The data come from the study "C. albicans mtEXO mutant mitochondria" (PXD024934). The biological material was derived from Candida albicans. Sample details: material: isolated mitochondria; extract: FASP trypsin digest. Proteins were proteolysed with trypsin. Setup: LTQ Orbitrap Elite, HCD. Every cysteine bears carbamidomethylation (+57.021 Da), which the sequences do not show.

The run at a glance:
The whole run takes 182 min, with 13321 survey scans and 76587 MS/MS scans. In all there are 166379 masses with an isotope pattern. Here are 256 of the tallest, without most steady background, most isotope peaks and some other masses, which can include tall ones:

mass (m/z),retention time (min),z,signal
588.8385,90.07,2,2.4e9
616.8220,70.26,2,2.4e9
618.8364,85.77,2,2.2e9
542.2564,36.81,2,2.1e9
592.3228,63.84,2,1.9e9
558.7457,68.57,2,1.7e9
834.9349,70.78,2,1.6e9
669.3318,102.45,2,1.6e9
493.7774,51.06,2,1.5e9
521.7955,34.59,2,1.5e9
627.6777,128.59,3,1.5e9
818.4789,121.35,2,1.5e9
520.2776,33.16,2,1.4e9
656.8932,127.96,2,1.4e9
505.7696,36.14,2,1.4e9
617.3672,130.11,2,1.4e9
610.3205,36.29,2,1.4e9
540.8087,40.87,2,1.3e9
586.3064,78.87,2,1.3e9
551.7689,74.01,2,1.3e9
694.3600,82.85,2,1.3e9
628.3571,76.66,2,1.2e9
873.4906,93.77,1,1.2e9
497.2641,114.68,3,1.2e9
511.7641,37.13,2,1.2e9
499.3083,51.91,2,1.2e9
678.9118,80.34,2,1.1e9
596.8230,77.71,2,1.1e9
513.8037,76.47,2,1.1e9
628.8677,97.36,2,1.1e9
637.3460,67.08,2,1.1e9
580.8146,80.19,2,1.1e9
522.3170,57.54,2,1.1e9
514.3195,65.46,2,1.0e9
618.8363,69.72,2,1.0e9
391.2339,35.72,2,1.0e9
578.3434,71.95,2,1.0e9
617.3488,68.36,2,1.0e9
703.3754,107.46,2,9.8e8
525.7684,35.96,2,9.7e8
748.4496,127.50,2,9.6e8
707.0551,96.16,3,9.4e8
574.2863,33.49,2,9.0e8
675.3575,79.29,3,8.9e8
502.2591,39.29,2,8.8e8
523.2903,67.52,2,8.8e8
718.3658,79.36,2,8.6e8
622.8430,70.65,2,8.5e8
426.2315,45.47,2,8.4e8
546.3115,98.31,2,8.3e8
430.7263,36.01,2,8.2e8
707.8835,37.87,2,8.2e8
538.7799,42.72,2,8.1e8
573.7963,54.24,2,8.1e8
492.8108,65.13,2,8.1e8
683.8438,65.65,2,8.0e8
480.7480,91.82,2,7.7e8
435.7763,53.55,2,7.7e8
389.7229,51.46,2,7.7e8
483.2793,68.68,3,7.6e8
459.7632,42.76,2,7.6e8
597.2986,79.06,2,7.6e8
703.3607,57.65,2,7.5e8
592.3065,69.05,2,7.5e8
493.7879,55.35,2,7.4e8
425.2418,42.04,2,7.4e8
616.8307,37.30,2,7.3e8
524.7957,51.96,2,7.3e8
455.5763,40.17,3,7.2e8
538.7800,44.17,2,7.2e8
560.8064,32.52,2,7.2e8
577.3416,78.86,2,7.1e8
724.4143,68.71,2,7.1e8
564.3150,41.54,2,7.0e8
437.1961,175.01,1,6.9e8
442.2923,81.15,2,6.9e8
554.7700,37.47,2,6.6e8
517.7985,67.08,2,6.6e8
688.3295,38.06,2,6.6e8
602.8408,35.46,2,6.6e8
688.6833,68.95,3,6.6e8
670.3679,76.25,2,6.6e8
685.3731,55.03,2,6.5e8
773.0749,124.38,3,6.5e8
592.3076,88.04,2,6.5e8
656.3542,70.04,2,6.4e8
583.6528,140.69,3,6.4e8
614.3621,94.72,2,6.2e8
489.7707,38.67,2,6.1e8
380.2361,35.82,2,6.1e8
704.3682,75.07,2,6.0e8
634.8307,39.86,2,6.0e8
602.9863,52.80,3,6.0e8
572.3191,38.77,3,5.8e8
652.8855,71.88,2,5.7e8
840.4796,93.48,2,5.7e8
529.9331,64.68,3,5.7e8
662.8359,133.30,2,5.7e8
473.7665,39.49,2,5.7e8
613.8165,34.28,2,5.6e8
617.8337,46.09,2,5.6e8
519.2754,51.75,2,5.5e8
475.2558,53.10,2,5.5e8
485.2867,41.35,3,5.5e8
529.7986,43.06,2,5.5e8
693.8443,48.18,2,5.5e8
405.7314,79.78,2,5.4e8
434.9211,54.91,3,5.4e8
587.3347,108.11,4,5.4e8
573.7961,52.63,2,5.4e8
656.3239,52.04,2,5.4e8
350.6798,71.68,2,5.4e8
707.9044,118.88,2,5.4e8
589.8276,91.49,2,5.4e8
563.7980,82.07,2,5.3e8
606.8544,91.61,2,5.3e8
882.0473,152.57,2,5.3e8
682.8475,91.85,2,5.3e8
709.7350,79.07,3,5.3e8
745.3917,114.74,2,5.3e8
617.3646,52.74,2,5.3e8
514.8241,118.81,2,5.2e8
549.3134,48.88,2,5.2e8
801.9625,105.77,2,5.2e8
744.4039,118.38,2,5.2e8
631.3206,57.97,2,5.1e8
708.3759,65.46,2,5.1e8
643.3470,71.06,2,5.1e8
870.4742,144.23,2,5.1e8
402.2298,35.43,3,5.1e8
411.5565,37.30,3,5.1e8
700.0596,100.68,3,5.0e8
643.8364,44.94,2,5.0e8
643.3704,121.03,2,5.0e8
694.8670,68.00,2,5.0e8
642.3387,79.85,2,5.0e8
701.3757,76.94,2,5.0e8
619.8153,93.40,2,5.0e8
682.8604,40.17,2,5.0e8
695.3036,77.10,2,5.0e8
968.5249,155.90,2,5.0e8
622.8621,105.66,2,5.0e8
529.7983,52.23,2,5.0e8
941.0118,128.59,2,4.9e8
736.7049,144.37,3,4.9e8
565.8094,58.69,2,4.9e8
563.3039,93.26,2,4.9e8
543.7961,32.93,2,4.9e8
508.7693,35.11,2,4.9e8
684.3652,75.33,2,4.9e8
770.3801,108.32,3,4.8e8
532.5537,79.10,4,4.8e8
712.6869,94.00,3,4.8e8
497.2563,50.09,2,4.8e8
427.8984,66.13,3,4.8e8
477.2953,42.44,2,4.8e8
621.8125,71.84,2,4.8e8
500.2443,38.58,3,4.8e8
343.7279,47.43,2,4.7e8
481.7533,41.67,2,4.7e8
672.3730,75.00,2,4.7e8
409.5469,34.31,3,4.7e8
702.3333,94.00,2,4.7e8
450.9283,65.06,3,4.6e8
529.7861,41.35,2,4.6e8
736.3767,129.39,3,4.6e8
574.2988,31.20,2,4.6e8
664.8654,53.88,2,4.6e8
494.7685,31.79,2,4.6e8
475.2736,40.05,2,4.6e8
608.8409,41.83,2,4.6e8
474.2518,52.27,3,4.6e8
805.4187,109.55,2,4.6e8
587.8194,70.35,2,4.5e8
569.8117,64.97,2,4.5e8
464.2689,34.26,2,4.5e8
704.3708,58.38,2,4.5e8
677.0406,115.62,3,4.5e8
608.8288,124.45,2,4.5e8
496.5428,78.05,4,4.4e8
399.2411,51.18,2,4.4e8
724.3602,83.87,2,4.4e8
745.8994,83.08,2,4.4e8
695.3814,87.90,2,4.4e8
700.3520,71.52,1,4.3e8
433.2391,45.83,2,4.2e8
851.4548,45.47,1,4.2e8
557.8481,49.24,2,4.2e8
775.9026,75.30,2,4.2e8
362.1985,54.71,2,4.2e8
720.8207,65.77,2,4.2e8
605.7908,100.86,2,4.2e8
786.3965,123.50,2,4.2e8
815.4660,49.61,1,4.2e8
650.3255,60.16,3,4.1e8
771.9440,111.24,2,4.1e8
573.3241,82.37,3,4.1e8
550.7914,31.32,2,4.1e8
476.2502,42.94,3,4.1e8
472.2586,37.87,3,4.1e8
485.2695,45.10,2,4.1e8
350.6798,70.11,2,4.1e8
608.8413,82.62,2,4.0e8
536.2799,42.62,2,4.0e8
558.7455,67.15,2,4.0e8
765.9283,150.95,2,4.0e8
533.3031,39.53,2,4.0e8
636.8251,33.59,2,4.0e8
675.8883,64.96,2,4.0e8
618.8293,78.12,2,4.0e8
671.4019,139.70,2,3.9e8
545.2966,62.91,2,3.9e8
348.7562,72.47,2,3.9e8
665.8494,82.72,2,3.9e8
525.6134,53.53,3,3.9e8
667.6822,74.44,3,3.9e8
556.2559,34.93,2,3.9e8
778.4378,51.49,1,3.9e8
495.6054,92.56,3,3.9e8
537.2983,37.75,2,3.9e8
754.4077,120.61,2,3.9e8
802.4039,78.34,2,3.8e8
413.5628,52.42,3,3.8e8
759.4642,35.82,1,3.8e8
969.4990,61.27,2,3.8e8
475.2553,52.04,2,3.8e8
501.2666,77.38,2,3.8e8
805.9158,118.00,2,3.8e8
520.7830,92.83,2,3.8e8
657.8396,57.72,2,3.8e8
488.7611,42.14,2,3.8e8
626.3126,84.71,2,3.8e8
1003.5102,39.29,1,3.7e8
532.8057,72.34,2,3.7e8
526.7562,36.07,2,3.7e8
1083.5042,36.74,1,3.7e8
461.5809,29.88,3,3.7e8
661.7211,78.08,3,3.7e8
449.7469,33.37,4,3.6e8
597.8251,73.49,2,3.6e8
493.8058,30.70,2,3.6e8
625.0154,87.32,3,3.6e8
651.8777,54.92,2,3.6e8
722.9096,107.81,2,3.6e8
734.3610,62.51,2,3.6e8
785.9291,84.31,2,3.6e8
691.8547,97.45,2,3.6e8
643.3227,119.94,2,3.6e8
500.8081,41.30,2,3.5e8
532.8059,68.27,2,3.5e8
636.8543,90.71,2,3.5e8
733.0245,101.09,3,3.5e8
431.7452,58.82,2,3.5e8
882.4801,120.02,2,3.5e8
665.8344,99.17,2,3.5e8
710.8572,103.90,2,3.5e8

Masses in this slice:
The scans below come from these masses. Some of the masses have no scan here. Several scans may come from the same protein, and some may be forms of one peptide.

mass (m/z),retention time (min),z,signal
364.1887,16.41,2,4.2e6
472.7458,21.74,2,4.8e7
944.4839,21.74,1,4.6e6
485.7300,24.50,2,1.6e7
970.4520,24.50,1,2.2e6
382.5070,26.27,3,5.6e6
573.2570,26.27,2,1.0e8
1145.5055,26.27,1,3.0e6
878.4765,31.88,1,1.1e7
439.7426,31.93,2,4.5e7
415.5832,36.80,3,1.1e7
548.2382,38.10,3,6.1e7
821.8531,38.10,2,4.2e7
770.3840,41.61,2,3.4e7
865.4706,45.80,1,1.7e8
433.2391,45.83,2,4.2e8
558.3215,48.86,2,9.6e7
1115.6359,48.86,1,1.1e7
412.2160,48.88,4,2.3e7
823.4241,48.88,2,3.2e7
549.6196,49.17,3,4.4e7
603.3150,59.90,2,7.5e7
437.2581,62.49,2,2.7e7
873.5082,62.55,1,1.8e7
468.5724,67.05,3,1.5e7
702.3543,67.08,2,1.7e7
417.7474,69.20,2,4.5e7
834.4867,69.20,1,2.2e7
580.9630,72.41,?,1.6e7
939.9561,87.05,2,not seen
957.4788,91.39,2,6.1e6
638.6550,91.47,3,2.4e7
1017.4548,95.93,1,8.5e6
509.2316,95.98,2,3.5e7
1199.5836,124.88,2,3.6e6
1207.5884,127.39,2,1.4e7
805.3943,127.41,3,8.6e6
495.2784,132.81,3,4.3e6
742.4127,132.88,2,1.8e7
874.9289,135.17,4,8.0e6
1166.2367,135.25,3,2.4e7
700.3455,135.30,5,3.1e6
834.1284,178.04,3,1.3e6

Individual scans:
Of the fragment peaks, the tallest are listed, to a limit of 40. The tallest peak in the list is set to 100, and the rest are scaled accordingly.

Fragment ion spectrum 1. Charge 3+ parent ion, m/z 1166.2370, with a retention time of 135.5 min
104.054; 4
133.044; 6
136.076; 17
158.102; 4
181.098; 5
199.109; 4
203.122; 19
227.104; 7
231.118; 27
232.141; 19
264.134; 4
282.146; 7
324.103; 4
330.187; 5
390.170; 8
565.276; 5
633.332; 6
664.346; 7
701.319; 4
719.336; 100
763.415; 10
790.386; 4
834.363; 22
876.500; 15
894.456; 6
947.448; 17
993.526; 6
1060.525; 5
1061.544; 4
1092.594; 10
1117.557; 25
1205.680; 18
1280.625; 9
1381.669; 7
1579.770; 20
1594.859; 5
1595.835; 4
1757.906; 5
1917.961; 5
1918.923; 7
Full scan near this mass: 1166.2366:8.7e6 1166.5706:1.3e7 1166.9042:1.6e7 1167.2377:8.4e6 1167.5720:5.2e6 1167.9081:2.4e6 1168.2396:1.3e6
Peak annotations: 232.141 is y2 +GR, 719.336 is y7, 834.363 is y8 +D, 947.448 is y9 +L, 1060.525 is y10 +L, 1117.557 is y11 +G, 1280.625 is y12 +Y, 1381.669 is y13 +T, 1579.770 is y15 +PT, 790.386 is y15^2, 231.118 is b2 +MV, 330.187 is b3 +V, 894.456 is b9, 993.526 is b10 +V, 1092.594 is b11 +V, 1205.680 is b12 +L, 1757.906 is b16, 203.122 is a2, 181.098 is internal PT-H2O, 199.109 is internal PT, 227.104 is internal PE, 324.103 is internal YC, 390.170 is internal PEY, 565.276 is internal PSSGVH, 633.332 is internal PTTYGL, 104.054 is immonium M, 133.044 is immonium C(cam), 136.076 is immonium Y
Candidates:
* MVVPSSGVHVVLPEYYCPTTYGLLDPSTSDGR: confident, 99%
From: Glycerol-3-phosphate dehydrogenase (GUT2, A0A1D8PMP1)

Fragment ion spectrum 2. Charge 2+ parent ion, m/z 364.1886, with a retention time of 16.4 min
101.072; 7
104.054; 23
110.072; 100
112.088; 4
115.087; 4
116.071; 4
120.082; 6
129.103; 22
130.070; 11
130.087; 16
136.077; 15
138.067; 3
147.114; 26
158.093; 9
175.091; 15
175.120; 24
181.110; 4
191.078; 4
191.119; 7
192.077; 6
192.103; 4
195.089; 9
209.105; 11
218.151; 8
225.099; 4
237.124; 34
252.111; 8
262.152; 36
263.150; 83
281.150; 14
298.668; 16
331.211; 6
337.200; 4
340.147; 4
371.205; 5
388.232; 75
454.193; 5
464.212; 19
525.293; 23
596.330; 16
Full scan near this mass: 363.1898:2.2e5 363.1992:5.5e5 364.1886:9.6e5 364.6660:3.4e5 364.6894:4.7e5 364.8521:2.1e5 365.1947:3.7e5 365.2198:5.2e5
Peak annotations: 175.120 is y1 +R, 331.211 is y3 +GV, 388.232 is y4 +G, 525.293 is y5 +H, 263.150 is y5^2, 596.330 is y6 +A, 298.668 is y6^2, 340.147 is b3 +MAH, 454.193 is b5 +GG, 158.093 is y1-NH3, 371.205 is y4-NH3, 175.091 is a2, 181.110 is internal AH-CO, 195.089 is internal HG, 209.105 is internal AH, 252.111 is internal HGG, 104.054 is immonium M, 110.072 is immonium H, 112.088 is immonium R-NH3
Candidates:
* MAHGGVR: confident, 99%
From: Glycerol-3-phosphate dehydrogenase (GUT2, A0A1D8PMP1)

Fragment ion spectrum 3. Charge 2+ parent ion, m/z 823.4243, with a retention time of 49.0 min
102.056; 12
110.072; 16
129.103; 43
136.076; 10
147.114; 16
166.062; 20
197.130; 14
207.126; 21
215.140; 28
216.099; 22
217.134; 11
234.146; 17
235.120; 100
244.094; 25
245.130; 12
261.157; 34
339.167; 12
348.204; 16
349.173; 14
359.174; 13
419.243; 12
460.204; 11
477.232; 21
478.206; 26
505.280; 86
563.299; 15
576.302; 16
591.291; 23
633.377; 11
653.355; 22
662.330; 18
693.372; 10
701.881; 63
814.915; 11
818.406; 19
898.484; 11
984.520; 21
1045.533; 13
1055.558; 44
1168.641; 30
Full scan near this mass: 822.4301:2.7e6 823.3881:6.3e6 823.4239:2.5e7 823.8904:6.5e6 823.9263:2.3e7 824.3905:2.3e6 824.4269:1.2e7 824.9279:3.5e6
Peak annotations: 147.114 is y1 +K, 261.157 is y2 +N, 505.280 is y4 +PF, 633.377 is y5 +K, 984.520 is y8 +TSY, 1055.558 is y9 +A, 1168.641 is y10 +L, 653.355 is y11^2 +H, 701.881 is y12^2 +P, 244.094 is b2 +NE, 478.206 is b4 +PH, 591.291 is b5 +L, 662.330 is b6 +A, 129.103 is y1-H2O, 693.372 is y12-NH3^2, 216.099 is a2, 563.299 is a5, 814.915 is parent-NH3^2, 207.126 is internal PH-CO, 217.134 is internal PF-CO, 235.120 is internal PH, 245.130 is internal PF, 348.204 is internal PHL, 359.174 is internal PFN, 419.243 is internal PHLA, 102.056 is immonium E, 110.072 is immonium H, 136.076 is immonium Y
Candidates:
* NEPHLATSYKPFNK: confident, 99%
From: Glycerol-3-phosphate dehydrogenase (GUT2, A0A1D8PMP1)
Likely also present: ELNDENLNQVQDSK (2+), giving 234.146 is y2, 349.173 is y3, 477.232 is y4, 576.302 is y5, 818.406 is y7, 1045.533 is y9

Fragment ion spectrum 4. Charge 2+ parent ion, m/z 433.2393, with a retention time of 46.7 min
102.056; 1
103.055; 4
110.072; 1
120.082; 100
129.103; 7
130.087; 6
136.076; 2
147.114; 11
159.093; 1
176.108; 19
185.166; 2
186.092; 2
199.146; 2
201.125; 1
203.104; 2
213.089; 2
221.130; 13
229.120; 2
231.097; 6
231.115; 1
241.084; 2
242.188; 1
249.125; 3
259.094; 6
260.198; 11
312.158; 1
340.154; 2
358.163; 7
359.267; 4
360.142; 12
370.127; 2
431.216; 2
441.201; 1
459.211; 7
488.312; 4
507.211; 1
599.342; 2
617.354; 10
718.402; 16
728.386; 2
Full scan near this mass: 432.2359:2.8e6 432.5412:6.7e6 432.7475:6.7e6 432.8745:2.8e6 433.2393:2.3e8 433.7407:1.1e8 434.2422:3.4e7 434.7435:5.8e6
Peak annotations: 147.114 is y1 +K, 260.198 is y2 +I, 359.267 is y3 +V, 488.312 is y4 +E, 617.354 is y5 +E, 718.402 is y6 +T, 249.125 is b2 +FT, 507.211 is b4 +EE, 129.103 is y1-H2O, 130.087 is y1-NH3, 242.188 is y2-H2O, 599.342 is y5-H2O, 231.115 is b2-H2O, 221.130 is a2, 201.125 is internal EV-CO, 203.104 is internal TE-CO, 213.089 is internal TE-H2O, 229.120 is internal EV, 231.097 is internal TE, 241.084 is internal EE-H2O, 259.094 is internal EE, 340.154 is internal EEV-H2O, 358.163 is internal EEV, 360.142 is internal TEE, 459.211 is internal TEEV, 102.056 is immonium E, 120.082 is immonium F
Candidates:
* FTEEVIK: confident, 99%
From: Isocitrate dehydrogenase [NAD] subunit 2, mitochondrial (IDH2, A0A1D8PGS5)

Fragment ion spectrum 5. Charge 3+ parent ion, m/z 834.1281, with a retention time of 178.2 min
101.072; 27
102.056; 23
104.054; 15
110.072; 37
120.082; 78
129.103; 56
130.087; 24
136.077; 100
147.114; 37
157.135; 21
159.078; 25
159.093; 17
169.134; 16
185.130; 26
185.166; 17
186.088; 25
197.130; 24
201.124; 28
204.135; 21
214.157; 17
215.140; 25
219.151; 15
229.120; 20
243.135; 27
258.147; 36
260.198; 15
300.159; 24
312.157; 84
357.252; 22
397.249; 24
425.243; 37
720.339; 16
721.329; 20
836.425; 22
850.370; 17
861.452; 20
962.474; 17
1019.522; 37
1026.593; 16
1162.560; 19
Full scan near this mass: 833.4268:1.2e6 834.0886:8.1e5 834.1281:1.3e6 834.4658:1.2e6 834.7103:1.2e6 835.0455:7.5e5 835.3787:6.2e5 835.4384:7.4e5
Peak annotations: 861.452 is y9, 962.474 is y10 +T, 1019.522 is y11 +G, 1026.593 is b9, 101.072 is immonium Q, 120.082 is immonium F
Candidates:
* KVPQFDVLVIGGGAVGTGTAVDAATR with an M+1 precursor: possible, 60%
From: Glycerol-3-phosphate dehydrogenase (GUT2, A0A1D8PMP1), if the peptide is right

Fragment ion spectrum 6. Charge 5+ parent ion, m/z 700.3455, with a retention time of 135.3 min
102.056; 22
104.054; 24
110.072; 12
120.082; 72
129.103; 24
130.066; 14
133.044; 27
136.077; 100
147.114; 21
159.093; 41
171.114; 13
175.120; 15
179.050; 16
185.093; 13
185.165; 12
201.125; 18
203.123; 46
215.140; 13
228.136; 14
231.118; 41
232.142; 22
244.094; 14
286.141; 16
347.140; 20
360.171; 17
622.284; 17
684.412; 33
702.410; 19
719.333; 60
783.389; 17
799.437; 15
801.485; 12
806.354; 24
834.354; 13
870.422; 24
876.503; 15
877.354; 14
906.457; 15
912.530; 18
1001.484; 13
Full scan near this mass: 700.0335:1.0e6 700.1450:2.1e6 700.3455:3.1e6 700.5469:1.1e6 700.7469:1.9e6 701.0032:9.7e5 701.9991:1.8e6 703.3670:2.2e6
Peak annotations: 175.120 is y1 +R, 232.142 is y2 +G, 622.284 is y6, 719.333 is y7 +P, 360.171 is y7^2, 834.354 is y8 +D, 231.118 is b2 +MV, 203.123 is a2, 286.141 is internal PST, 102.056 is immonium E, 104.054 is immonium M, 110.072 is immonium H, 133.044 is immonium C(cam), 136.077 is immonium Y
Candidates:
* MVVPSSGVHVVLPEYYCPTTYGLLDPSTSDGR with an M+1 precursor: possible, 60%
From: Glycerol-3-phosphate dehydrogenase (GUT2, A0A1D8PMP1), if the peptide is right

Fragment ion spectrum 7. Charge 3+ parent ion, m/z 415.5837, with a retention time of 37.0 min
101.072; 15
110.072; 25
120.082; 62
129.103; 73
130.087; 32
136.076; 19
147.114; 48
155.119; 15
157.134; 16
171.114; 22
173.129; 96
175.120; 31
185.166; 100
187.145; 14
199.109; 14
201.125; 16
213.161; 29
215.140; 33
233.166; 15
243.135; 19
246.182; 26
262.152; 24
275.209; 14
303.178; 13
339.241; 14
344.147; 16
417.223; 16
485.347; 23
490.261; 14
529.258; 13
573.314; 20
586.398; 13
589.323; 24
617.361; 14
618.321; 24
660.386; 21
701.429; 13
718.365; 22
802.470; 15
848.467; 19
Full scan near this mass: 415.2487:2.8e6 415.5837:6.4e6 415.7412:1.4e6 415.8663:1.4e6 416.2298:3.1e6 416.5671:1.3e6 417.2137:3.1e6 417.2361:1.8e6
Peak annotations: 147.114 is y1 +K, 275.209 is y2 +K, 485.347 is y4 +PL, 586.398 is y5 +T, 701.429 is y6 +D, 802.470 is y7 +T, 213.161 is b2 +VL, 129.103 is y1-H2O, 130.087 is y1-NH3, 185.166 is a2, 339.241 is internal PLK
Candidates:
* VLAGTTDTPLKK with an M+1 precursor: confident, 99%
From: Glycerol-3-phosphate dehydrogenase (GUT2, A0A1D8PMP1)

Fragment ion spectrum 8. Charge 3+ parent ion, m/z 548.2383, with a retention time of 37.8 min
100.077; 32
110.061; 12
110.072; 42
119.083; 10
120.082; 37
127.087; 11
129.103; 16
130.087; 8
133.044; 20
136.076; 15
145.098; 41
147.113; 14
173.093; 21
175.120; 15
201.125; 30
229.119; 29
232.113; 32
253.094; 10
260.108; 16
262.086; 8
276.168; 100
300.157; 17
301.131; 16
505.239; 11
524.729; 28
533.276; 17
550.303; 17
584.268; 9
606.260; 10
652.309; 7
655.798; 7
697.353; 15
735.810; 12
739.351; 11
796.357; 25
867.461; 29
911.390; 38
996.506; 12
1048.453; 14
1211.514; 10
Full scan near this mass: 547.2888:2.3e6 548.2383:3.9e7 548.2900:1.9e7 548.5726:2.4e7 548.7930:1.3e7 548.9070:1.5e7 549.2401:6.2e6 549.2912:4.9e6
Peak annotations: 175.120 is y1 +R, 276.168 is y2 +T, 505.239 is y4 +ND, 652.309 is y5 +F, 796.357 is y7 +GS, 911.390 is y8 +D, 1048.453 is y9 +H, 524.729 is y9^2, 1211.514 is y10 +Y, 606.260 is y10^2, 655.798 is y11^2 +V, 735.810 is y12^2 +C, 173.093 is b2 +AT, 145.098 is a2, 232.113 is internal CV-CO, 253.094 is internal HD, 260.108 is internal CV, 262.086 is internal TC, 301.131 is internal YH, 110.072 is immonium H, 120.082 is immonium F, 133.044 is immonium C(cam), 136.076 is immonium Y
Candidates:
* ATCVYHDGSFNDTR: confident, 99%
From: Glycerol-3-phosphate dehydrogenase (GUT2, A0A1D8PMP1)

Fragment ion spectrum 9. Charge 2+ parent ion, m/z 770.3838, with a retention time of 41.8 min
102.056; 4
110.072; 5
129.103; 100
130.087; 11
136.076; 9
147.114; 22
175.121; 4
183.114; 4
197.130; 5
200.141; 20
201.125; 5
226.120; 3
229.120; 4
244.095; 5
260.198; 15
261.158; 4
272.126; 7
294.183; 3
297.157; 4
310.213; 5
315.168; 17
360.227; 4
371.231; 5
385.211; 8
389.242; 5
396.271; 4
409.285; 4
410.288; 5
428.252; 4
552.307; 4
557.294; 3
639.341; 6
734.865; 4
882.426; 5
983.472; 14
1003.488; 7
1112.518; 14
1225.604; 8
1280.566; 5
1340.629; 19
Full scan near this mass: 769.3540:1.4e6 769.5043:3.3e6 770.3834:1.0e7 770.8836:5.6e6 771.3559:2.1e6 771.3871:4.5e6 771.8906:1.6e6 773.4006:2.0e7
Peak annotations: 147.114 is y1 +K, 260.198 is y2 +I, 389.242 is y3 +E, 552.307 is y4 +Y, 639.341 is y5 +S, 882.426 is y7 +NE, 983.472 is y8 +T, 1112.518 is y9 +E, 1225.604 is y10 +L, 1340.629 is y11 +D, 734.865 is y12^2 +K, 200.141 is b2 +AK, 315.168 is b3 +D, 428.252 is b4 +L, 557.294 is b5 +E, 1280.566 is b11, 129.103 is y1-H2O, 130.087 is y1-NH3, 371.231 is y3-H2O, 183.114 is b2-NH3, 297.157 is b3-H2O, 201.125 is internal DL-CO, 229.120 is internal DL, 244.095 is internal NE, 102.056 is immonium E, 136.076 is immonium Y
Candidates:
* AKDLETNESYEIK: confident, 99%
From: Glycerol-3-phosphate dehydrogenase (GUT2, A0A1D8PMP1)

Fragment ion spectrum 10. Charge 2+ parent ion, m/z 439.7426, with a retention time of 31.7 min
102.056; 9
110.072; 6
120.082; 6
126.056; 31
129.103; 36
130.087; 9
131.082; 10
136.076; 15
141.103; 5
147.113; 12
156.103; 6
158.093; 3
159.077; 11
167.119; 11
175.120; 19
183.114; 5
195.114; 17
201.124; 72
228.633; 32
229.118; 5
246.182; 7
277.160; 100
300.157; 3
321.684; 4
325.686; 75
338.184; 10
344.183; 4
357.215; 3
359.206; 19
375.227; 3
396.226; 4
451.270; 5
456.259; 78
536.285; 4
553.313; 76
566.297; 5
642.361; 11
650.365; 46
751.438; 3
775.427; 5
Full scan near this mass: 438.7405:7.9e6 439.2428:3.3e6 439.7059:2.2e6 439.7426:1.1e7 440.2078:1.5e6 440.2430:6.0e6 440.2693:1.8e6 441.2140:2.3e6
Peak annotations: 175.120 is y1 +R, 359.206 is y3 +PS, 456.259 is y4 +P, 228.633 is y4^2, 553.313 is y5 +P, 277.160 is y5^2, 650.365 is y6 +P, 325.686 is y6^2, 229.118 is b2 +DI, 158.093 is y1-NH3, 536.285 is y5-NH3, 201.124 is a2, 167.119 is internal PP-CO, 195.114 is internal PP
Candidates:
* DIPPPPSR: confident, 98%
From: Glycerol-3-phosphate dehydrogenase (GUT2, A0A1D8PMP1)

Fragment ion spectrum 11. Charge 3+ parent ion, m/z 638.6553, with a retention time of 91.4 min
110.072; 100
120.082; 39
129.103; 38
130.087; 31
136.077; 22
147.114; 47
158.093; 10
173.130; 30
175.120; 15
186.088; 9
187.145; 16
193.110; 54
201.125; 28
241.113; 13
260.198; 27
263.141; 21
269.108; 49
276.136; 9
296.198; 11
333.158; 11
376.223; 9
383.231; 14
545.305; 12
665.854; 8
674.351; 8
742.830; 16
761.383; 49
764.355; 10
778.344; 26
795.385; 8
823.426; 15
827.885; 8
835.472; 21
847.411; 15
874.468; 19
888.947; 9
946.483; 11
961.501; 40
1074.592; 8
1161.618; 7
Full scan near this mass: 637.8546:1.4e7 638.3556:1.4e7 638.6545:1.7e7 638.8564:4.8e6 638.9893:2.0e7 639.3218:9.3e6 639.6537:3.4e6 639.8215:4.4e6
Peak annotations: 147.114 is y1 +K, 260.198 is y2 +L, 665.854 is y12^2, 823.426 is y15^2 +SLN[+0.9840], 888.947 is y16^2 +M, 269.108 is b2 +HM, 742.830 is b13^2, 778.344 is b14^2 +A, 827.885 is b15^2 +V, 129.103 is y1-H2O, 130.087 is y1-NH3, 241.113 is a2, 110.072 is immonium H
Candidates:
* HMSLN[+0.9840]SDADRIENAVLK: likely, 80%
* HMSLNSDADRIEN[+0.9840]AVLK: unlikely, 5%
From: Isocitrate dehydrogenase [NAD] subunit 2, mitochondrial (IDH2, A0A1D8PGS5)

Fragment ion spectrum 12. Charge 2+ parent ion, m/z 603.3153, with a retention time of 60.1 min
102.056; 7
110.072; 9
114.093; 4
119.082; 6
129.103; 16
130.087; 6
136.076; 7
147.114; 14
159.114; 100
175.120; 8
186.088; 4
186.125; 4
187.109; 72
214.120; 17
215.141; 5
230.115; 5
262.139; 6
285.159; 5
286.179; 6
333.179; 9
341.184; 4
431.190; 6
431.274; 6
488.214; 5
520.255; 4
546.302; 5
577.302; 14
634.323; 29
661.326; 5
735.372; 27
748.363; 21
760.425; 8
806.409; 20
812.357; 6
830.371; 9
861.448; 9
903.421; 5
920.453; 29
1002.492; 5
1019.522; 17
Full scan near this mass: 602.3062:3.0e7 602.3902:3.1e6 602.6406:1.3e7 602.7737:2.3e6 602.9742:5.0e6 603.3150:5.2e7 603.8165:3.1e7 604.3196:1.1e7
Peak annotations: 147.114 is y1 +K, 262.139 is y2 +D, 333.179 is y3 +A, 577.302 is y5 +PF, 634.323 is y6 +G, 735.372 is y7 +T, 806.409 is y8 +A, 920.453 is y9 +N, 1019.522 is y10 +V, 187.109 is b2 +SV, 286.179 is b3 +V, 129.103 is y1-H2O, 130.087 is y1-NH3, 903.421 is y9-NH3, 1002.492 is y10-NH3, 159.114 is a2, 186.088 is internal NA, 186.125 is internal VN-CO, 214.120 is internal VN, 230.115 is internal ATG, 285.159 is internal VNA
Candidates:
* SVVNATGPFADK: confident, 99%
From: Glycerol-3-phosphate dehydrogenase (GUT2, A0A1D8PMP1)

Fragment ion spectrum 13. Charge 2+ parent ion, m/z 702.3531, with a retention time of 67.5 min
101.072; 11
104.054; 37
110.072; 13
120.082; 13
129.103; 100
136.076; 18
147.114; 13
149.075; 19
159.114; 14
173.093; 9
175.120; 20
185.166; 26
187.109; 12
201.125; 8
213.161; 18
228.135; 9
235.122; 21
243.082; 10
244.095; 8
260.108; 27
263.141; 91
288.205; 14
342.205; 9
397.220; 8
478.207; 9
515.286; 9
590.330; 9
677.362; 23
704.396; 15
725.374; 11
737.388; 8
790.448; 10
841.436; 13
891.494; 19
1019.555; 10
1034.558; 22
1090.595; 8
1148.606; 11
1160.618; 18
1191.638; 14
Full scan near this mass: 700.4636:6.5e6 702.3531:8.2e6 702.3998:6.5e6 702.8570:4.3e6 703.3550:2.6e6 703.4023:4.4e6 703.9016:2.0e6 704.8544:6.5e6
Peak annotations: 263.141 is y2 +PF, 1160.618 is y10, 244.095 is b2 +NE, 478.207 is b4 +PH, 110.072 is immonium H, 120.082 is immonium F, 136.076 is immonium Y
Candidates:
* NEPHLATSYKPF: unlikely, 35%
From: Glycerol-3-phosphate dehydrogenase (GUT2, A0A1D8PMP1), if the peptide is right

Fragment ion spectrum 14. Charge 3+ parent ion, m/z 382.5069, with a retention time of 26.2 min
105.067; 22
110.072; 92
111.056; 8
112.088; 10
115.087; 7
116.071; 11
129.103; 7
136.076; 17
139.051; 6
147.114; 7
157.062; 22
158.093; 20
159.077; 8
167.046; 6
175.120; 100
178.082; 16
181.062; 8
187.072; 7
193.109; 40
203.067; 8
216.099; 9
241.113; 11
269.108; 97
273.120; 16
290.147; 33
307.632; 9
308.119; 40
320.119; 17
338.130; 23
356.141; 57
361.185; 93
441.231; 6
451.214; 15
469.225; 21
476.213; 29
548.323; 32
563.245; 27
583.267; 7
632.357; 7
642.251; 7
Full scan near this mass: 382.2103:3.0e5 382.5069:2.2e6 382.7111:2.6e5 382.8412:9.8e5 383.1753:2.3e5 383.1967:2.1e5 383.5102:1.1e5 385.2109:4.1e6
Peak annotations: 175.120 is y1 +R, 290.147 is y2 +D, 361.185 is y3 +A, 476.213 is y4 +D, 563.245 is y5 +S, 269.108 is b2 +HM, 356.141 is b3 +S, 469.225 is b4 +L, 583.267 is b5 +N, 158.093 is y1-NH3, 273.120 is y2-NH3, 338.130 is b3-H2O, 451.214 is b4-H2O, 241.113 is a2, 441.231 is a4, 159.077 is internal DA-CO, 187.072 is internal DA, 203.067 is internal SD, 110.072 is immonium H, 112.088 is immonium R-NH3
Candidates:
* HMSLNSDADR: confident, 99%
From: Isocitrate dehydrogenase [NAD] subunit 2, mitochondrial (IDH2, A0A1D8PGS5)

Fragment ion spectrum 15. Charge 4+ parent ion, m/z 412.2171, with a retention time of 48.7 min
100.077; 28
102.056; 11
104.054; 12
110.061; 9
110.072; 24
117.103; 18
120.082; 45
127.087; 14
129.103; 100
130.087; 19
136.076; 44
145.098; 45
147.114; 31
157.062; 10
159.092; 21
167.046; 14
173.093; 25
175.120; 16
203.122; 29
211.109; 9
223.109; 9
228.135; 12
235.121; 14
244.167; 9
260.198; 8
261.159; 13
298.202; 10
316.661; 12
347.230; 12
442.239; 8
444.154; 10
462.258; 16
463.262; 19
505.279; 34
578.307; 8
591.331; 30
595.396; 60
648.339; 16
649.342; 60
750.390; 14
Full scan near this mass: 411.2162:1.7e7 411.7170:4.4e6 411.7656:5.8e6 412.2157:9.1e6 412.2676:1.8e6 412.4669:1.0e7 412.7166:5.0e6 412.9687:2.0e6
The same neutral mass as scan 3, in a different charge state and at about the same time. Shared peaks include scan 3's y1, y2 and y4.
Peak annotations: 147.114 is y1 +K, 261.159 is y2 +N, 505.279 is y4 +PF, 442.239 is y7^2 +SYK, 129.103 is y1-H2O, 130.087 is y1-NH3, 102.056 is immonium E, 110.072 is immonium H, 120.082 is immonium F, 136.076 is immonium Y
Candidates:
* NEPHLATSYKPFNK: probable, 90%
From: Glycerol-3-phosphate dehydrogenase (GUT2, A0A1D8PMP1)

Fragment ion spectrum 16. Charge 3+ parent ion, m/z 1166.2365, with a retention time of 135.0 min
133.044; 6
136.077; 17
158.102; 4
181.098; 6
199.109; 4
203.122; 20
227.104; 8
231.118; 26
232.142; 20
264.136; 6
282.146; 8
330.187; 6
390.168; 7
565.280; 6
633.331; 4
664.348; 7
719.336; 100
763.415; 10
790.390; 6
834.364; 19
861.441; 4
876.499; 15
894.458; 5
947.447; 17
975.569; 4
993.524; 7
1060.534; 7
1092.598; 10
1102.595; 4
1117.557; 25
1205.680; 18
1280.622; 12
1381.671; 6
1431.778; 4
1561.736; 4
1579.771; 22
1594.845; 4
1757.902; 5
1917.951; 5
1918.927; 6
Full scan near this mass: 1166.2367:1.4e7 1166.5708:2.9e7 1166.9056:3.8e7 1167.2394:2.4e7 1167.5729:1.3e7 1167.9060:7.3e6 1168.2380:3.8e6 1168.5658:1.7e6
The same precursor as scan 1. Shared peaks include that scan's y8, y9, y10, y11, y12, y13, y15 and y15^2.
Peak annotations: 232.142 is y2 +GR, 719.336 is y7, 834.364 is y8 +D, 947.447 is y9 +L, 1060.534 is y10 +L, 1117.557 is y11 +G, 1280.622 is y12 +Y, 1381.671 is y13 +T, 1579.771 is y15 +PT, 790.390 is y15^2, 231.118 is b2 +MV, 330.187 is b3 +V, 894.458 is b9, 993.524 is b10 +V, 1092.598 is b11 +V, 1205.680 is b12 +L, 1431.778 is b14 +PE, 1594.845 is b15 +Y, 1757.902 is b16 +Y, 1917.951 is b17 +C, 203.122 is a2, 181.098 is internal PT-H2O, 199.109 is internal PT, 227.104 is internal PE, 390.168 is internal PEY, 565.280 is internal PSSGVH, 633.331 is internal PTTYGL, 133.044 is immonium C(cam), 136.077 is immonium Y
Candidates:
* MVVPSSGVHVVLPEYYCPTTYGLLDPSTSDGR: confident, 99%
From: Glycerol-3-phosphate dehydrogenase (GUT2, A0A1D8PMP1)

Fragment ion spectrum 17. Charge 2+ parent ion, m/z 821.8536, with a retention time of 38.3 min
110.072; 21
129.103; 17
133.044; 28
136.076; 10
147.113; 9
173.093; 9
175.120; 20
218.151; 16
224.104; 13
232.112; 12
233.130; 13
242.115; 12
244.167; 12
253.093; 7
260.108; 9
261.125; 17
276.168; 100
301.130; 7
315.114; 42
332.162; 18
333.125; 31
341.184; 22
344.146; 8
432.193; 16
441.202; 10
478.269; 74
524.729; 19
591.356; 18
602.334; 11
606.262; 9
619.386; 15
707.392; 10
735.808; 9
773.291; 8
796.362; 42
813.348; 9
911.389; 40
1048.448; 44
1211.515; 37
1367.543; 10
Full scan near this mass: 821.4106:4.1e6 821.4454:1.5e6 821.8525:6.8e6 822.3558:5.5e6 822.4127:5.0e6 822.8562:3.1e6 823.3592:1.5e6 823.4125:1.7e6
Same neutral mass as scan 8, at another charge and at about the same time. Recurring here: that scan's y2, y7, y8, y9, y9^2, y10, y10^2 and y12^2.
Peak annotations: 175.120 is y1 +R, 276.168 is y2 +T, 796.362 is y7, 911.389 is y8 +D, 1048.448 is y9 +H, 524.729 is y9^2, 1211.515 is y10 +Y, 606.262 is y10^2, 735.808 is y12^2 +CV, 173.093 is b2 +AT, 333.125 is b3 +C, 432.193 is b4 +V, 1367.543 is b12, 315.114 is b3-H2O, 813.348 is parent-NH3^2, 232.112 is internal CV-CO, 253.093 is internal HD, 260.108 is internal CV, 301.130 is internal YH, 110.072 is immonium H, 133.044 is immonium C(cam), 136.076 is immonium Y
Candidates:
* ATCVYHDGSFNDTR: confident, 99%
From: Glycerol-3-phosphate dehydrogenase (GUT2, A0A1D8PMP1)

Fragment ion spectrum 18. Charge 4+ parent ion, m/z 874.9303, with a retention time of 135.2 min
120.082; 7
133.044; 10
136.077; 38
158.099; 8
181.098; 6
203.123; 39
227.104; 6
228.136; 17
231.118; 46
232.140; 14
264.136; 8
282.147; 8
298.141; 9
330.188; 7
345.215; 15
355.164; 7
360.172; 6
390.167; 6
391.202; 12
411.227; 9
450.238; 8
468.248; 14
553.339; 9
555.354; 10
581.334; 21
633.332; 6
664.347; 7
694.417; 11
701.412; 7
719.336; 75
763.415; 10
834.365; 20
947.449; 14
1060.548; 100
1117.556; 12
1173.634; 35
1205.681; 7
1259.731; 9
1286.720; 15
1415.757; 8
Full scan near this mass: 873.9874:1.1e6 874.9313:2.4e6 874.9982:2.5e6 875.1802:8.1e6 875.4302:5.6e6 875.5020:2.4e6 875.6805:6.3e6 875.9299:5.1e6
Same neutral mass as scan 1, in a different charge state and at about the same time. The peaks in common include scan 1's b2, b3, b12, y2, y7, y8, y9 and y11.
Peak annotations: 232.140 is y2 +GR, 719.336 is y7, 360.172 is y7^2, 834.365 is y8 +D, 947.449 is y9 +L, 1117.556 is y11 +GL, 231.118 is b2 +MV, 330.188 is b3 +V, 1205.681 is b12, 203.123 is a2, 227.104 is internal PE, 390.167 is internal PEY, 633.332 is internal PTTYGL, 133.044 is immonium C(cam), 136.077 is immonium Y
Candidates:
* MVVPSSGVHVVLPEYYCPTTYGLLDPSTSDGR: probable, 90%
From: Glycerol-3-phosphate dehydrogenase (GUT2, A0A1D8PMP1)
Likely also present: INYVYIDTLVPIPTK (2+), giving 228.136 is b2, 345.215 is y3, 391.202 is b3, 555.354 is y5, 1259.731 is y11

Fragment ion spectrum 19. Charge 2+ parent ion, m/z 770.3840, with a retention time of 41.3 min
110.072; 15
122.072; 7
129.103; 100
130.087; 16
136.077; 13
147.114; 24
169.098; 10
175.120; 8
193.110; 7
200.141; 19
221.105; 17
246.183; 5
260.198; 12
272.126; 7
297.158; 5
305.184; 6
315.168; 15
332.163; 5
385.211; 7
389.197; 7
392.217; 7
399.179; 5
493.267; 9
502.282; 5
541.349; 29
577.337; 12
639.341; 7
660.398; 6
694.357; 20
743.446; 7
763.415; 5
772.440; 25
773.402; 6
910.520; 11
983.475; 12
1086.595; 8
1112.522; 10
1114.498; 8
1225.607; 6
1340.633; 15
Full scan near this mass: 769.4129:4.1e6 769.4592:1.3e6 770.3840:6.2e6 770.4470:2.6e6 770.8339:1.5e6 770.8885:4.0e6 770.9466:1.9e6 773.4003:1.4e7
The same precursor as scan 9. Shared peaks include that scan's b3, y1, y2, y5, y8, y9, y10 and y11.
Peak annotations: 147.114 is y1 +K, 260.198 is y2 +I, 639.341 is y5 +SYE, 983.475 is y8 +TNE, 1112.522 is y9 +E, 1225.607 is y10 +L, 1340.633 is y11 +D, 200.141 is b2 +AK, 315.168 is b3 +D, 129.103 is y1-H2O, 130.087 is y1-NH3, 297.158 is b3-H2O, 136.077 is immonium Y
Candidates:
* AKDLETNESYEIK: confident, 99%
From: Glycerol-3-phosphate dehydrogenase (GUT2, A0A1D8PMP1)

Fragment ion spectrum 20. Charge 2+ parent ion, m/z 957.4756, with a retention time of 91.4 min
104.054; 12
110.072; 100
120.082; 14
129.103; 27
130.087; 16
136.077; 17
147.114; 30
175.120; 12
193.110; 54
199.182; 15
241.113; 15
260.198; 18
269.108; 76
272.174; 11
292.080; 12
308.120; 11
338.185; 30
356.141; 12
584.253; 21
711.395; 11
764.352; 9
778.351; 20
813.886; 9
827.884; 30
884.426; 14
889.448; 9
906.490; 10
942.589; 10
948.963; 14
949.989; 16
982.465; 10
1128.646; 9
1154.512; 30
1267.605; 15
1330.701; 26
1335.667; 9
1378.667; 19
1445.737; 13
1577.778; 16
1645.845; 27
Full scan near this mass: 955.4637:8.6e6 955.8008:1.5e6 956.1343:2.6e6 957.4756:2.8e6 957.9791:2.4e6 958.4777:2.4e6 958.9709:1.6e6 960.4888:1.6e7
Peak annotations: 147.114 is y1 +K, 260.198 is y2 +L, 1128.646 is y10, 1330.701 is y12 +SD, 1445.737 is y13 +N[+0.9840], 1645.845 is y15 +SL, 269.108 is b2 +HM, 356.141 is b3 +S, 584.253 is b5 +LN[+0.9840], 778.351 is b14^2, 827.884 is b15^2 +V, 884.426 is b16^2 +L, 129.103 is y1-H2O, 130.087 is y1-NH3, 241.113 is a2, 948.963 is parent-NH3^2, 104.054 is immonium M, 110.072 is immonium H
Candidates:
* HMSLN[+0.9840]SDADRIENAVLK: confident, 99%
From: Isocitrate dehydrogenase [NAD] subunit 2, mitochondrial (IDH2, A0A1D8PGS5)

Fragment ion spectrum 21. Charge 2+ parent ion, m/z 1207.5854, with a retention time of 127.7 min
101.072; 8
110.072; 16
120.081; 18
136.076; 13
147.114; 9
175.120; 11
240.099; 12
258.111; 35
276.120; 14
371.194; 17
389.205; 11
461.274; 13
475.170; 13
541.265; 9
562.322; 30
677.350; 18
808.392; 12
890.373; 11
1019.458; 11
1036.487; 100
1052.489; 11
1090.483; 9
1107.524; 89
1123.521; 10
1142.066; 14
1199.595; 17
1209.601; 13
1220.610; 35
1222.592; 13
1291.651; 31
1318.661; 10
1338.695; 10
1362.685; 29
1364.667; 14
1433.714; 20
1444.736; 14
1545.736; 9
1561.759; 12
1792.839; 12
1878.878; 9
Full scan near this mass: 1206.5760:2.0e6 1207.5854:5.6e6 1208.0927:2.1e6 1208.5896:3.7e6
Peak annotations: 147.114 is y1 +K, 461.274 is y4 +SNL, 562.322 is y5 +T, 677.350 is y6 +D, 808.392 is y7 +M, 1036.487 is y9 +PM, 1107.524 is y10 +A, 1220.610 is y11 +I, 1291.651 is y12 +A, 1362.685 is y13 +A, 1433.714 is y14 +A, 1561.759 is y15 +Q, 1878.878 is y18 +STE, 276.120 is b3 +SST, 389.205 is b4 +I, 1052.489 is b10, 1123.521 is b11 +A, 1019.458 is y9-NH3, 1090.483 is y10-NH3, 258.111 is b3-H2O, 371.194 is b4-H2O, 475.170 is internal PMMD, 101.072 is immonium Q, 120.081 is immonium F
Candidates:
* SSTIFSTEQAAAIAPMMDTSNLK: confident, 99%
From: Glycerol-3-phosphate dehydrogenase (GUT2, A0A1D8PMP1)

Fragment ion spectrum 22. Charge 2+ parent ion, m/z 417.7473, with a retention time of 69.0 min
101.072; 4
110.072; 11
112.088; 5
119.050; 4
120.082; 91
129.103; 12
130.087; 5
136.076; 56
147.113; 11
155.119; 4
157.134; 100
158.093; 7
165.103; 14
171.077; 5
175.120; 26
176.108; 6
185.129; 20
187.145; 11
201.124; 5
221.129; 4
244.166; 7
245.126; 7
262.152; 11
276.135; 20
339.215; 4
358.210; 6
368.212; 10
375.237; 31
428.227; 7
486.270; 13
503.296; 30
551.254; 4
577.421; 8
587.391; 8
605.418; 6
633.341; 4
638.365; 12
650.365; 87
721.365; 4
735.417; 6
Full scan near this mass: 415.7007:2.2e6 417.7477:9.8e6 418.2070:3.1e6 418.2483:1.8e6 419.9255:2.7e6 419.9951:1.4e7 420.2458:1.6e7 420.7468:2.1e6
Peak annotations: 175.120 is y1 +R, 262.152 is y2 +S, 375.237 is y3 +L, 503.296 is y4 +Q, 650.365 is y5 +F, 185.129 is b2 +AI, 158.093 is y1-NH3, 245.126 is y2-NH3, 358.210 is y3-NH3, 486.270 is y4-NH3, 633.341 is y5-NH3, 157.134 is a2, 201.124 is internal LS, 276.135 is internal FQ, 101.072 is immonium Q, 112.088 is immonium R-NH3, 120.082 is immonium F
Candidates:
* AIFQLSR: confident, 99%
From: Glycerol-3-phosphate dehydrogenase (GUT2, A0A1D8PMP1)

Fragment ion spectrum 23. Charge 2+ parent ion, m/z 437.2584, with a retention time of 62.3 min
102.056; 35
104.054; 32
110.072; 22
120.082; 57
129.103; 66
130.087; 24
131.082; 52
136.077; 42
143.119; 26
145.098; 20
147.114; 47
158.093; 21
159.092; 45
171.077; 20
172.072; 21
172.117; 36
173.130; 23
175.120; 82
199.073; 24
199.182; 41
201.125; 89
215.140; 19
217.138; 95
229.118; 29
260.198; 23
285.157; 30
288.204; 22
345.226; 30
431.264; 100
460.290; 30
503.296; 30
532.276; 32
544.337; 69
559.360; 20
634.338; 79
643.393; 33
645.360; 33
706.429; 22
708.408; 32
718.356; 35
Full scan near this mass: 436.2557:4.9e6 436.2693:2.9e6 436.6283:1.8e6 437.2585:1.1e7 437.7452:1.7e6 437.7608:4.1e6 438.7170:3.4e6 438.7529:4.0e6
Peak annotations: 147.114 is y1 +K, 260.198 is y2 +L, 431.264 is y4 +GN, 544.337 is y5 +I, 129.103 is y1-H2O, 130.087 is y1-NH3, 199.073 is b2-H2O, 102.056 is a1, 285.157 is internal IGN
Candidates:
* ESLIGNLK: confident, 99%
From: Glycerol-3-phosphate dehydrogenase (GUT2, A0A1D8PMP1)

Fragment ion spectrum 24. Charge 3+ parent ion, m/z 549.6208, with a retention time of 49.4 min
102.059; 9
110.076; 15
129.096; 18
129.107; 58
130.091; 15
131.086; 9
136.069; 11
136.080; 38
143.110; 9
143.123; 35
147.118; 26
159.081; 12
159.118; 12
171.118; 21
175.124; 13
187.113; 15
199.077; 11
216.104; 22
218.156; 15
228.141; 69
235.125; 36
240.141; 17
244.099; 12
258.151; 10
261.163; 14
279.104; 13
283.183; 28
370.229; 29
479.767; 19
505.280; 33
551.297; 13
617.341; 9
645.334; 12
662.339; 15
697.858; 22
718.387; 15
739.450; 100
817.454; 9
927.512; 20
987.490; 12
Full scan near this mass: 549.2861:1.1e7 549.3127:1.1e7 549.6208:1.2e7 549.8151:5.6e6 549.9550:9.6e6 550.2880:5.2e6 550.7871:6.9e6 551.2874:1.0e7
Peak annotations: 505.280 is y4, 662.339 is b6
Candidates:
* NEPHLATSYKPFNK with an M+1 precursor: possible, 40%
From: Glycerol-3-phosphate dehydrogenase (GUT2, A0A1D8PMP1), if the peptide is right

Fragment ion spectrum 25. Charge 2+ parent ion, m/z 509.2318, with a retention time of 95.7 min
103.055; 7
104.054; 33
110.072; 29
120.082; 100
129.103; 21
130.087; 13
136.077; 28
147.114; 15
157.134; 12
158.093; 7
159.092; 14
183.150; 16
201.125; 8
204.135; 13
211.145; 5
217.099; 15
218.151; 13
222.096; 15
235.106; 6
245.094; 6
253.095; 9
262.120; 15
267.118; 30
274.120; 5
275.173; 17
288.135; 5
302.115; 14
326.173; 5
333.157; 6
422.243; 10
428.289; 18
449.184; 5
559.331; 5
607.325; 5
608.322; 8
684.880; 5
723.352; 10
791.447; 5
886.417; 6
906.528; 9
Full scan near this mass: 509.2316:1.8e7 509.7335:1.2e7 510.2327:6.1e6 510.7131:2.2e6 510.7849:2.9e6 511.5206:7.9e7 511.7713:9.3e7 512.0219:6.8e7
Peak annotations: 147.114 is y1 +K, 204.135 is y2 +G, 275.173 is y3 +A, 422.243 is y4 +F, 608.322 is y5 +W, 723.352 is y6 +D, 886.417 is y7 +Y, 129.103 is y1-H2O, 130.087 is y1-NH3, 267.118 is a2, 274.120 is internal DW-CO, 302.115 is internal DW, 449.184 is internal DWF, 104.054 is immonium M, 120.082 is immonium F, 136.077 is immonium Y, 159.092 is immonium W
Candidates:
* MYDWFAGK: confident, 99%
From: Glycerol-3-phosphate dehydrogenase (GUT2, A0A1D8PMP1)

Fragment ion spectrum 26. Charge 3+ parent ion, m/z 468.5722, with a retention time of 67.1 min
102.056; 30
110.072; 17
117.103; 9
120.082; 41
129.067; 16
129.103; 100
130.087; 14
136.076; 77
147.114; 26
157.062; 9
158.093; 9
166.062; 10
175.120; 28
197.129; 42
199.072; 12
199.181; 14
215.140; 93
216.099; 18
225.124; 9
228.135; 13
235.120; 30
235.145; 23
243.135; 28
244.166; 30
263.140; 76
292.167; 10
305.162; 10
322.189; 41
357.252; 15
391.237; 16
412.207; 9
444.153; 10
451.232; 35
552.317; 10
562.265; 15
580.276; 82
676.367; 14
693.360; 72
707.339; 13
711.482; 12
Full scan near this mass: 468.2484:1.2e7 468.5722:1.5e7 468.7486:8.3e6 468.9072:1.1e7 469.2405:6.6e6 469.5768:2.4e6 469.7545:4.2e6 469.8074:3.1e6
Peak annotations: 263.140 is y2 +PF, 391.237 is y3 +K, 216.099 is a2, 322.189 is internal HLA, 102.056 is immonium E, 110.072 is immonium H, 120.082 is immonium F, 136.076 is immonium Y
Candidates:
* NEPHLATSYKPF: unlikely, 30%
From: Glycerol-3-phosphate dehydrogenase (GUT2, A0A1D8PMP1), if the peptide is right

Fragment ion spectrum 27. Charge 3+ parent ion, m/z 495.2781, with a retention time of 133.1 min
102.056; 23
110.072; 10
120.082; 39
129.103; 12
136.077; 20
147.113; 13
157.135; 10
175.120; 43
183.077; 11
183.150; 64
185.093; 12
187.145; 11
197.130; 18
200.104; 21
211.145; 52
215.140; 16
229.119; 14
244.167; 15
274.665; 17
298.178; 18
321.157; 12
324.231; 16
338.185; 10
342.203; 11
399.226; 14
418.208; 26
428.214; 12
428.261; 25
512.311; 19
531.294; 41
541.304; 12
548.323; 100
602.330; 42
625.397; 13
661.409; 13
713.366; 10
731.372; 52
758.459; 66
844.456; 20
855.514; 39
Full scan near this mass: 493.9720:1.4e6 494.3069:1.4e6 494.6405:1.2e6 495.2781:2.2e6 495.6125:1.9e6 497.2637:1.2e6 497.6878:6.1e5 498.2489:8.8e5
Peak annotations: 175.120 is y1 +R, 418.208 is y3 +NE, 531.294 is y4 +L, 602.330 is y5 +A, 731.372 is y6 +E, 844.456 is y7 +I, 200.104 is b2 +AQ, 428.214 is b4 +LD, 541.304 is b5 +L, 713.366 is y6-H2O, 183.077 is b2-NH3, 342.203 is internal LDL, 102.056 is immonium E
Candidates:
* AQLDLVIEALNER: confident, 99%
From: Glycerol-3-phosphate dehydrogenase (GUT2, A0A1D8PMP1)
Likely also present: ITSPILPPLPLYR (3+), giving 215.140 is b2, 338.185 is y2, 399.226 is b4, 512.311 is b5, 548.323 is y4, 625.397 is b6, 661.409 is y5, 758.459 is y6, 855.514 is y7

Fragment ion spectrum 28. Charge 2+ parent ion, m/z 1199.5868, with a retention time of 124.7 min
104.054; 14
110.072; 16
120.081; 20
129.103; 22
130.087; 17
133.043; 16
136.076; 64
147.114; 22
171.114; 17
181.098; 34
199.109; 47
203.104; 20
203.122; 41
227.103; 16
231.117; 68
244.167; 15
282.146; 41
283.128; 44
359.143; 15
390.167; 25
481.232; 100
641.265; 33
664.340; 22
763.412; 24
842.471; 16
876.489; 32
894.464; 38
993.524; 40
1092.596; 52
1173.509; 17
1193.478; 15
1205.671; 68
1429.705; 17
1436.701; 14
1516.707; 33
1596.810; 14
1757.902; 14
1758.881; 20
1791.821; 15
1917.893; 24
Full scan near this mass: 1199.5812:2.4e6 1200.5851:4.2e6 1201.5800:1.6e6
Compared with scan 16, the neutral mass is about 1098.53 Da lighter. Shared peaks include scan 16's b2, b9, b10, b11, b12 and b16. Moved by the same mass: that scan's y15 to 481.232 (y4 here).
Peak annotations: 283.128 is y2 +TY, 481.232 is y4 +PT, 641.265 is y5 +C, 1193.478 is y9, 231.117 is b2 +MV, 894.464 is b9, 993.524 is b10 +V, 1092.596 is b11 +V, 1205.671 is b12 +L, 1757.902 is b16, 1917.893 is b17 +C, 203.122 is a2, 171.114 is internal PT-CO, 181.098 is internal PT-H2O, 199.109 is internal PT, 203.104 is internal TT, 227.103 is internal PE, 359.143 is internal CPT, 390.167 is internal PEY, 104.054 is immonium M, 110.072 is immonium H, 133.043 is immonium C(cam), 136.076 is immonium Y
Candidates:
* MVVPSSGVHVVLPEYYCPTTY: probable, 90%
From: Glycerol-3-phosphate dehydrogenase (GUT2, A0A1D8PMP1)

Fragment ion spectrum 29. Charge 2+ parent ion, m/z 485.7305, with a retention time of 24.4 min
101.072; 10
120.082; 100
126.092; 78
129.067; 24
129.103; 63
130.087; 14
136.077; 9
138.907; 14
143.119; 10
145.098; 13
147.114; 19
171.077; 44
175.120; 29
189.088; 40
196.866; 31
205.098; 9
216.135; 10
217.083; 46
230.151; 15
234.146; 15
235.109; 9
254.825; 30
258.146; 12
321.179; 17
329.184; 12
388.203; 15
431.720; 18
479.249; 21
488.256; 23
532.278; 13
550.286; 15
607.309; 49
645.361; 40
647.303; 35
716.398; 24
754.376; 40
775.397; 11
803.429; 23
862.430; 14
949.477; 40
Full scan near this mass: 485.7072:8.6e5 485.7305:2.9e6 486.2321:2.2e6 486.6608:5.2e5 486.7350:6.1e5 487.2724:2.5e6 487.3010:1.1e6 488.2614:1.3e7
Peak annotations: 147.114 is y1 +K, 234.146 is y2 +S, 321.179 is y3 +S, 479.249 is y5 +GT, 550.286 is y6 +A, 607.309 is y7 +G, 754.376 is y8 +F, 217.083 is b2 +TD, 129.103 is y1-H2O, 130.087 is y1-NH3, 216.135 is y2-H2O, 532.278 is y6-H2O, 189.088 is a2, 120.082 is immonium F
Candidates:
* TDFGAGTSSK: confident, 99%
From: Glycerol-3-phosphate dehydrogenase (GUT2, A0A1D8PMP1)

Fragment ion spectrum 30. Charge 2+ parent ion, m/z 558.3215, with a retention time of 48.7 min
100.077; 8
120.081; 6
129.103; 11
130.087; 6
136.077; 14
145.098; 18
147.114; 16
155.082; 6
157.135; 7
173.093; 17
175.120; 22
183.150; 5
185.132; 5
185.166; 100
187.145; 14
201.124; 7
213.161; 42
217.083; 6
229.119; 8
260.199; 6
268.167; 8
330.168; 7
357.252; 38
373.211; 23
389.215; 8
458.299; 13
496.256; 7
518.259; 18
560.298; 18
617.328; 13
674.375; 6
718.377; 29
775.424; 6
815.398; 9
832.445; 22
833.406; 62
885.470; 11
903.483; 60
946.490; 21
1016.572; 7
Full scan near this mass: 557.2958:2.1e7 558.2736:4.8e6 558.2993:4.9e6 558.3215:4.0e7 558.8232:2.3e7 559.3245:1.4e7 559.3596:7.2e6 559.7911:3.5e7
Peak annotations: 147.114 is y1 +K, 260.199 is y2 +L, 357.252 is y3 +P, 458.299 is y4 +T, 674.375 is y6 +TD, 775.424 is y7 +T, 832.445 is y8 +G, 903.483 is y9 +A, 1016.572 is y10 +L, 213.161 is b2 +VL, 129.103 is y1-H2O, 130.087 is y1-NH3, 885.470 is y9-H2O, 185.166 is a2, 157.135 is internal LA-CO, 185.132 is internal LA, 217.083 is internal TD
Candidates:
* VLAGTTDTPLK: confident, 99%
From: Glycerol-3-phosphate dehydrogenase (GUT2, A0A1D8PMP1)

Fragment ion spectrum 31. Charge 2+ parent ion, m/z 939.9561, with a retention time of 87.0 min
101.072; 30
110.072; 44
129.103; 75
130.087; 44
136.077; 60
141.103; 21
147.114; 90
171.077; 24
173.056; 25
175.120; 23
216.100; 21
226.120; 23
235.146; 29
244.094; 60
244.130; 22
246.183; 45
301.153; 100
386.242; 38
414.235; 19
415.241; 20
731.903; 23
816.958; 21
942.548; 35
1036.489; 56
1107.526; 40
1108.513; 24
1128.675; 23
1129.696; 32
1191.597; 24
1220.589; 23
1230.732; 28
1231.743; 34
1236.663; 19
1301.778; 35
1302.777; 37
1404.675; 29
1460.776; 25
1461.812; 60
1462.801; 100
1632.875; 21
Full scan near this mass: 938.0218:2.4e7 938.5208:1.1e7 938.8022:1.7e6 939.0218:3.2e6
Compared with scan 21, the neutral mass is about 535.26 Da lighter. Shared peaks include that scan's y1, y9, y10 and y11.
Peak annotations: 147.114 is y1 +K, 1036.489 is y9, 1107.526 is y10 +A, 1220.589 is y11 +I, 129.103 is y1-H2O, 130.087 is y1-NH3, 171.077 is b2-H2O, 101.072 is immonium Q
Candidates:
* STEQAAAIAPMMDTSNLK: possible, 60%
From: Glycerol-3-phosphate dehydrogenase (GUT2, A0A1D8PMP1), if the peptide is right

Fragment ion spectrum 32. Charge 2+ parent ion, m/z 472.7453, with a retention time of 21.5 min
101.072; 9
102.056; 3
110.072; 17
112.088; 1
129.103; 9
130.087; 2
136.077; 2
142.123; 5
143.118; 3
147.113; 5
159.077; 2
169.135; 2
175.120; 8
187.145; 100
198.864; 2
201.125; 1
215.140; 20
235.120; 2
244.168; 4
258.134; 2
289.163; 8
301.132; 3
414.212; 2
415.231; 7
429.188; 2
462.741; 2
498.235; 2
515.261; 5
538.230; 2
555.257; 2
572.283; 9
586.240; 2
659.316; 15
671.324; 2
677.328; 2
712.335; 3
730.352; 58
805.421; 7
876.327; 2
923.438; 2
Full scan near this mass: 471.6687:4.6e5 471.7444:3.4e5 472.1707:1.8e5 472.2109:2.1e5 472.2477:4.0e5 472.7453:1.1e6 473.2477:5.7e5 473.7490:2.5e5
Peak annotations: 175.120 is y1 +R, 289.163 is y2 +N, 515.261 is y4 +PE, 258.134 is y4^2, 572.283 is y5 +G, 659.316 is y6 +S, 730.352 is y7 +A, 215.140 is b2 +TI, 498.235 is y4-NH3, 555.257 is y5-NH3, 712.335 is y7-H2O, 187.145 is a2, 159.077 is internal AS, 102.056 is immonium E, 112.088 is immonium R-NH3
Candidates:
* TIASGPENR: confident, 99%
From: Isocitrate dehydrogenase [NAD] subunit 2, mitochondrial (IDH2, A0A1D8PGS5)

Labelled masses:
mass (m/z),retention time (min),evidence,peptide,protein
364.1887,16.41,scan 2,MAHGGVR,GUT2
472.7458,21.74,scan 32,TIASGPENR,IDH2
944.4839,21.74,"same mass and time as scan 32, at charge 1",TIASGPENR,IDH2
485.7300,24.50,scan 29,TDFGAGTSSK,GUT2
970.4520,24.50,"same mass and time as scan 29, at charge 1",TDFGAGTSSK,GUT2
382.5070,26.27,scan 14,HMSLNSDADR,IDH2
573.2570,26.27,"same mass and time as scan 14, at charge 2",HMSLNSDADR,IDH2
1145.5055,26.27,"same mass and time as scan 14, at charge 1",HMSLNSDADR,IDH2
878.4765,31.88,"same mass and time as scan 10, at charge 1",DIPPPPSR,GUT2
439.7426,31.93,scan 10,DIPPPPSR,GUT2
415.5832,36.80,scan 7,VLAGTTDTPLKK with an M+1 precursor,GUT2
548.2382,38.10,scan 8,ATCVYHDGSFNDTR,GUT2
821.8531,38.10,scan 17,ATCVYHDGSFNDTR,GUT2
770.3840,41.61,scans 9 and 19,AKDLETNESYEIK,GUT2
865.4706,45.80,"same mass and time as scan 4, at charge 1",FTEEVIK,IDH2
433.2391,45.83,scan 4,FTEEVIK,IDH2
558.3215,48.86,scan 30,VLAGTTDTPLK,GUT2
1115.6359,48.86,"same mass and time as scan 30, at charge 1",VLAGTTDTPLK,GUT2
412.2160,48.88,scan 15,NEPHLATSYKPFNK,GUT2
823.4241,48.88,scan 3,NEPHLATSYKPFNK,GUT2
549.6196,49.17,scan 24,NEPHLATSYKPFNK with an M+1 precursor (only a guess),"GUT2, if the peptide is right"
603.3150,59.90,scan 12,SVVNATGPFADK,GUT2
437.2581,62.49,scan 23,ESLIGNLK,GUT2
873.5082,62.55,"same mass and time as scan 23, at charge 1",ESLIGNLK,GUT2
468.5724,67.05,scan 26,NEPHLATSYKPF (only a guess),"GUT2, if the peptide is right"
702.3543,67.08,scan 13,NEPHLATSYKPF (only a guess),"GUT2, if the peptide is right"
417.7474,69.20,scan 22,AIFQLSR,GUT2
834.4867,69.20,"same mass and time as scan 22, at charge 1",AIFQLSR,GUT2
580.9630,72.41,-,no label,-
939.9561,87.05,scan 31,STEQAAAIAPMMDTSNLK (uncertain),"GUT2, if the peptide is right"
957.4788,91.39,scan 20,HMSLN[+0.9840]SDADRIENAVLK,IDH2
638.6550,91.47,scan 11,HMSLN[+0.9840]SDADRIENAVLK (site uncertain),IDH2
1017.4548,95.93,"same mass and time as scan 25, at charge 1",MYDWFAGK,GUT2
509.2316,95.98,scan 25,MYDWFAGK,GUT2
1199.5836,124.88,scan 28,MVVPSSGVHVVLPEYYCPTTY,GUT2
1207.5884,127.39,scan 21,SSTIFSTEQAAAIAPMMDTSNLK,GUT2
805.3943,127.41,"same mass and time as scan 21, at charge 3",SSTIFSTEQAAAIAPMMDTSNLK,GUT2
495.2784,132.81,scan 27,AQLDLVIEALNER,GUT2
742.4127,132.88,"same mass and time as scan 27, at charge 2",AQLDLVIEALNER,GUT2
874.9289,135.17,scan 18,MVVPSSGVHVVLPEYYCPTTYGLLDPSTSDGR,GUT2
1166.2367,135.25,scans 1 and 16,MVVPSSGVHVVLPEYYCPTTYGLLDPSTSDGR,GUT2
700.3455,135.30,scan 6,MVVPSSGVHVVLPEYYCPTTYGLLDPSTSDGR with an M+1 precursor (uncertain),"GUT2, if the peptide is right"
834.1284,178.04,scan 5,KVPQFDVLVIGGGAVGTGTAVDAATR with an M+1 precursor (uncertain),"GUT2, if the peptide is right"

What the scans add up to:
- Scans 1, 2, 3, 7, 8, 9, 10, 12, 15, 16, 17, 18, 19, 21, 22, 23, 25, 27, 28, 29 and 30: 16 peptides of Glycerol-3-phosphate dehydrogenase (GUT2, A0A1D8PMP1). These scans cover residues 34-63, 99-108, 112-118, 123-142, 177-184, 189-225, 263-275, 278-289, 310-341 and 352-363 of its 650 residues. Scans 5, 6, 13, 24, 26 and 31 may belong here too.
- Scans 4, 11, 14, 20 and 32: 4 peptides of Isocitrate dehydrogenase [NAD] subunit 2, mitochondrial (IDH2, A0A1D8PGS5). These scans cover residues 323-348 and 361-367 of its 369 residues.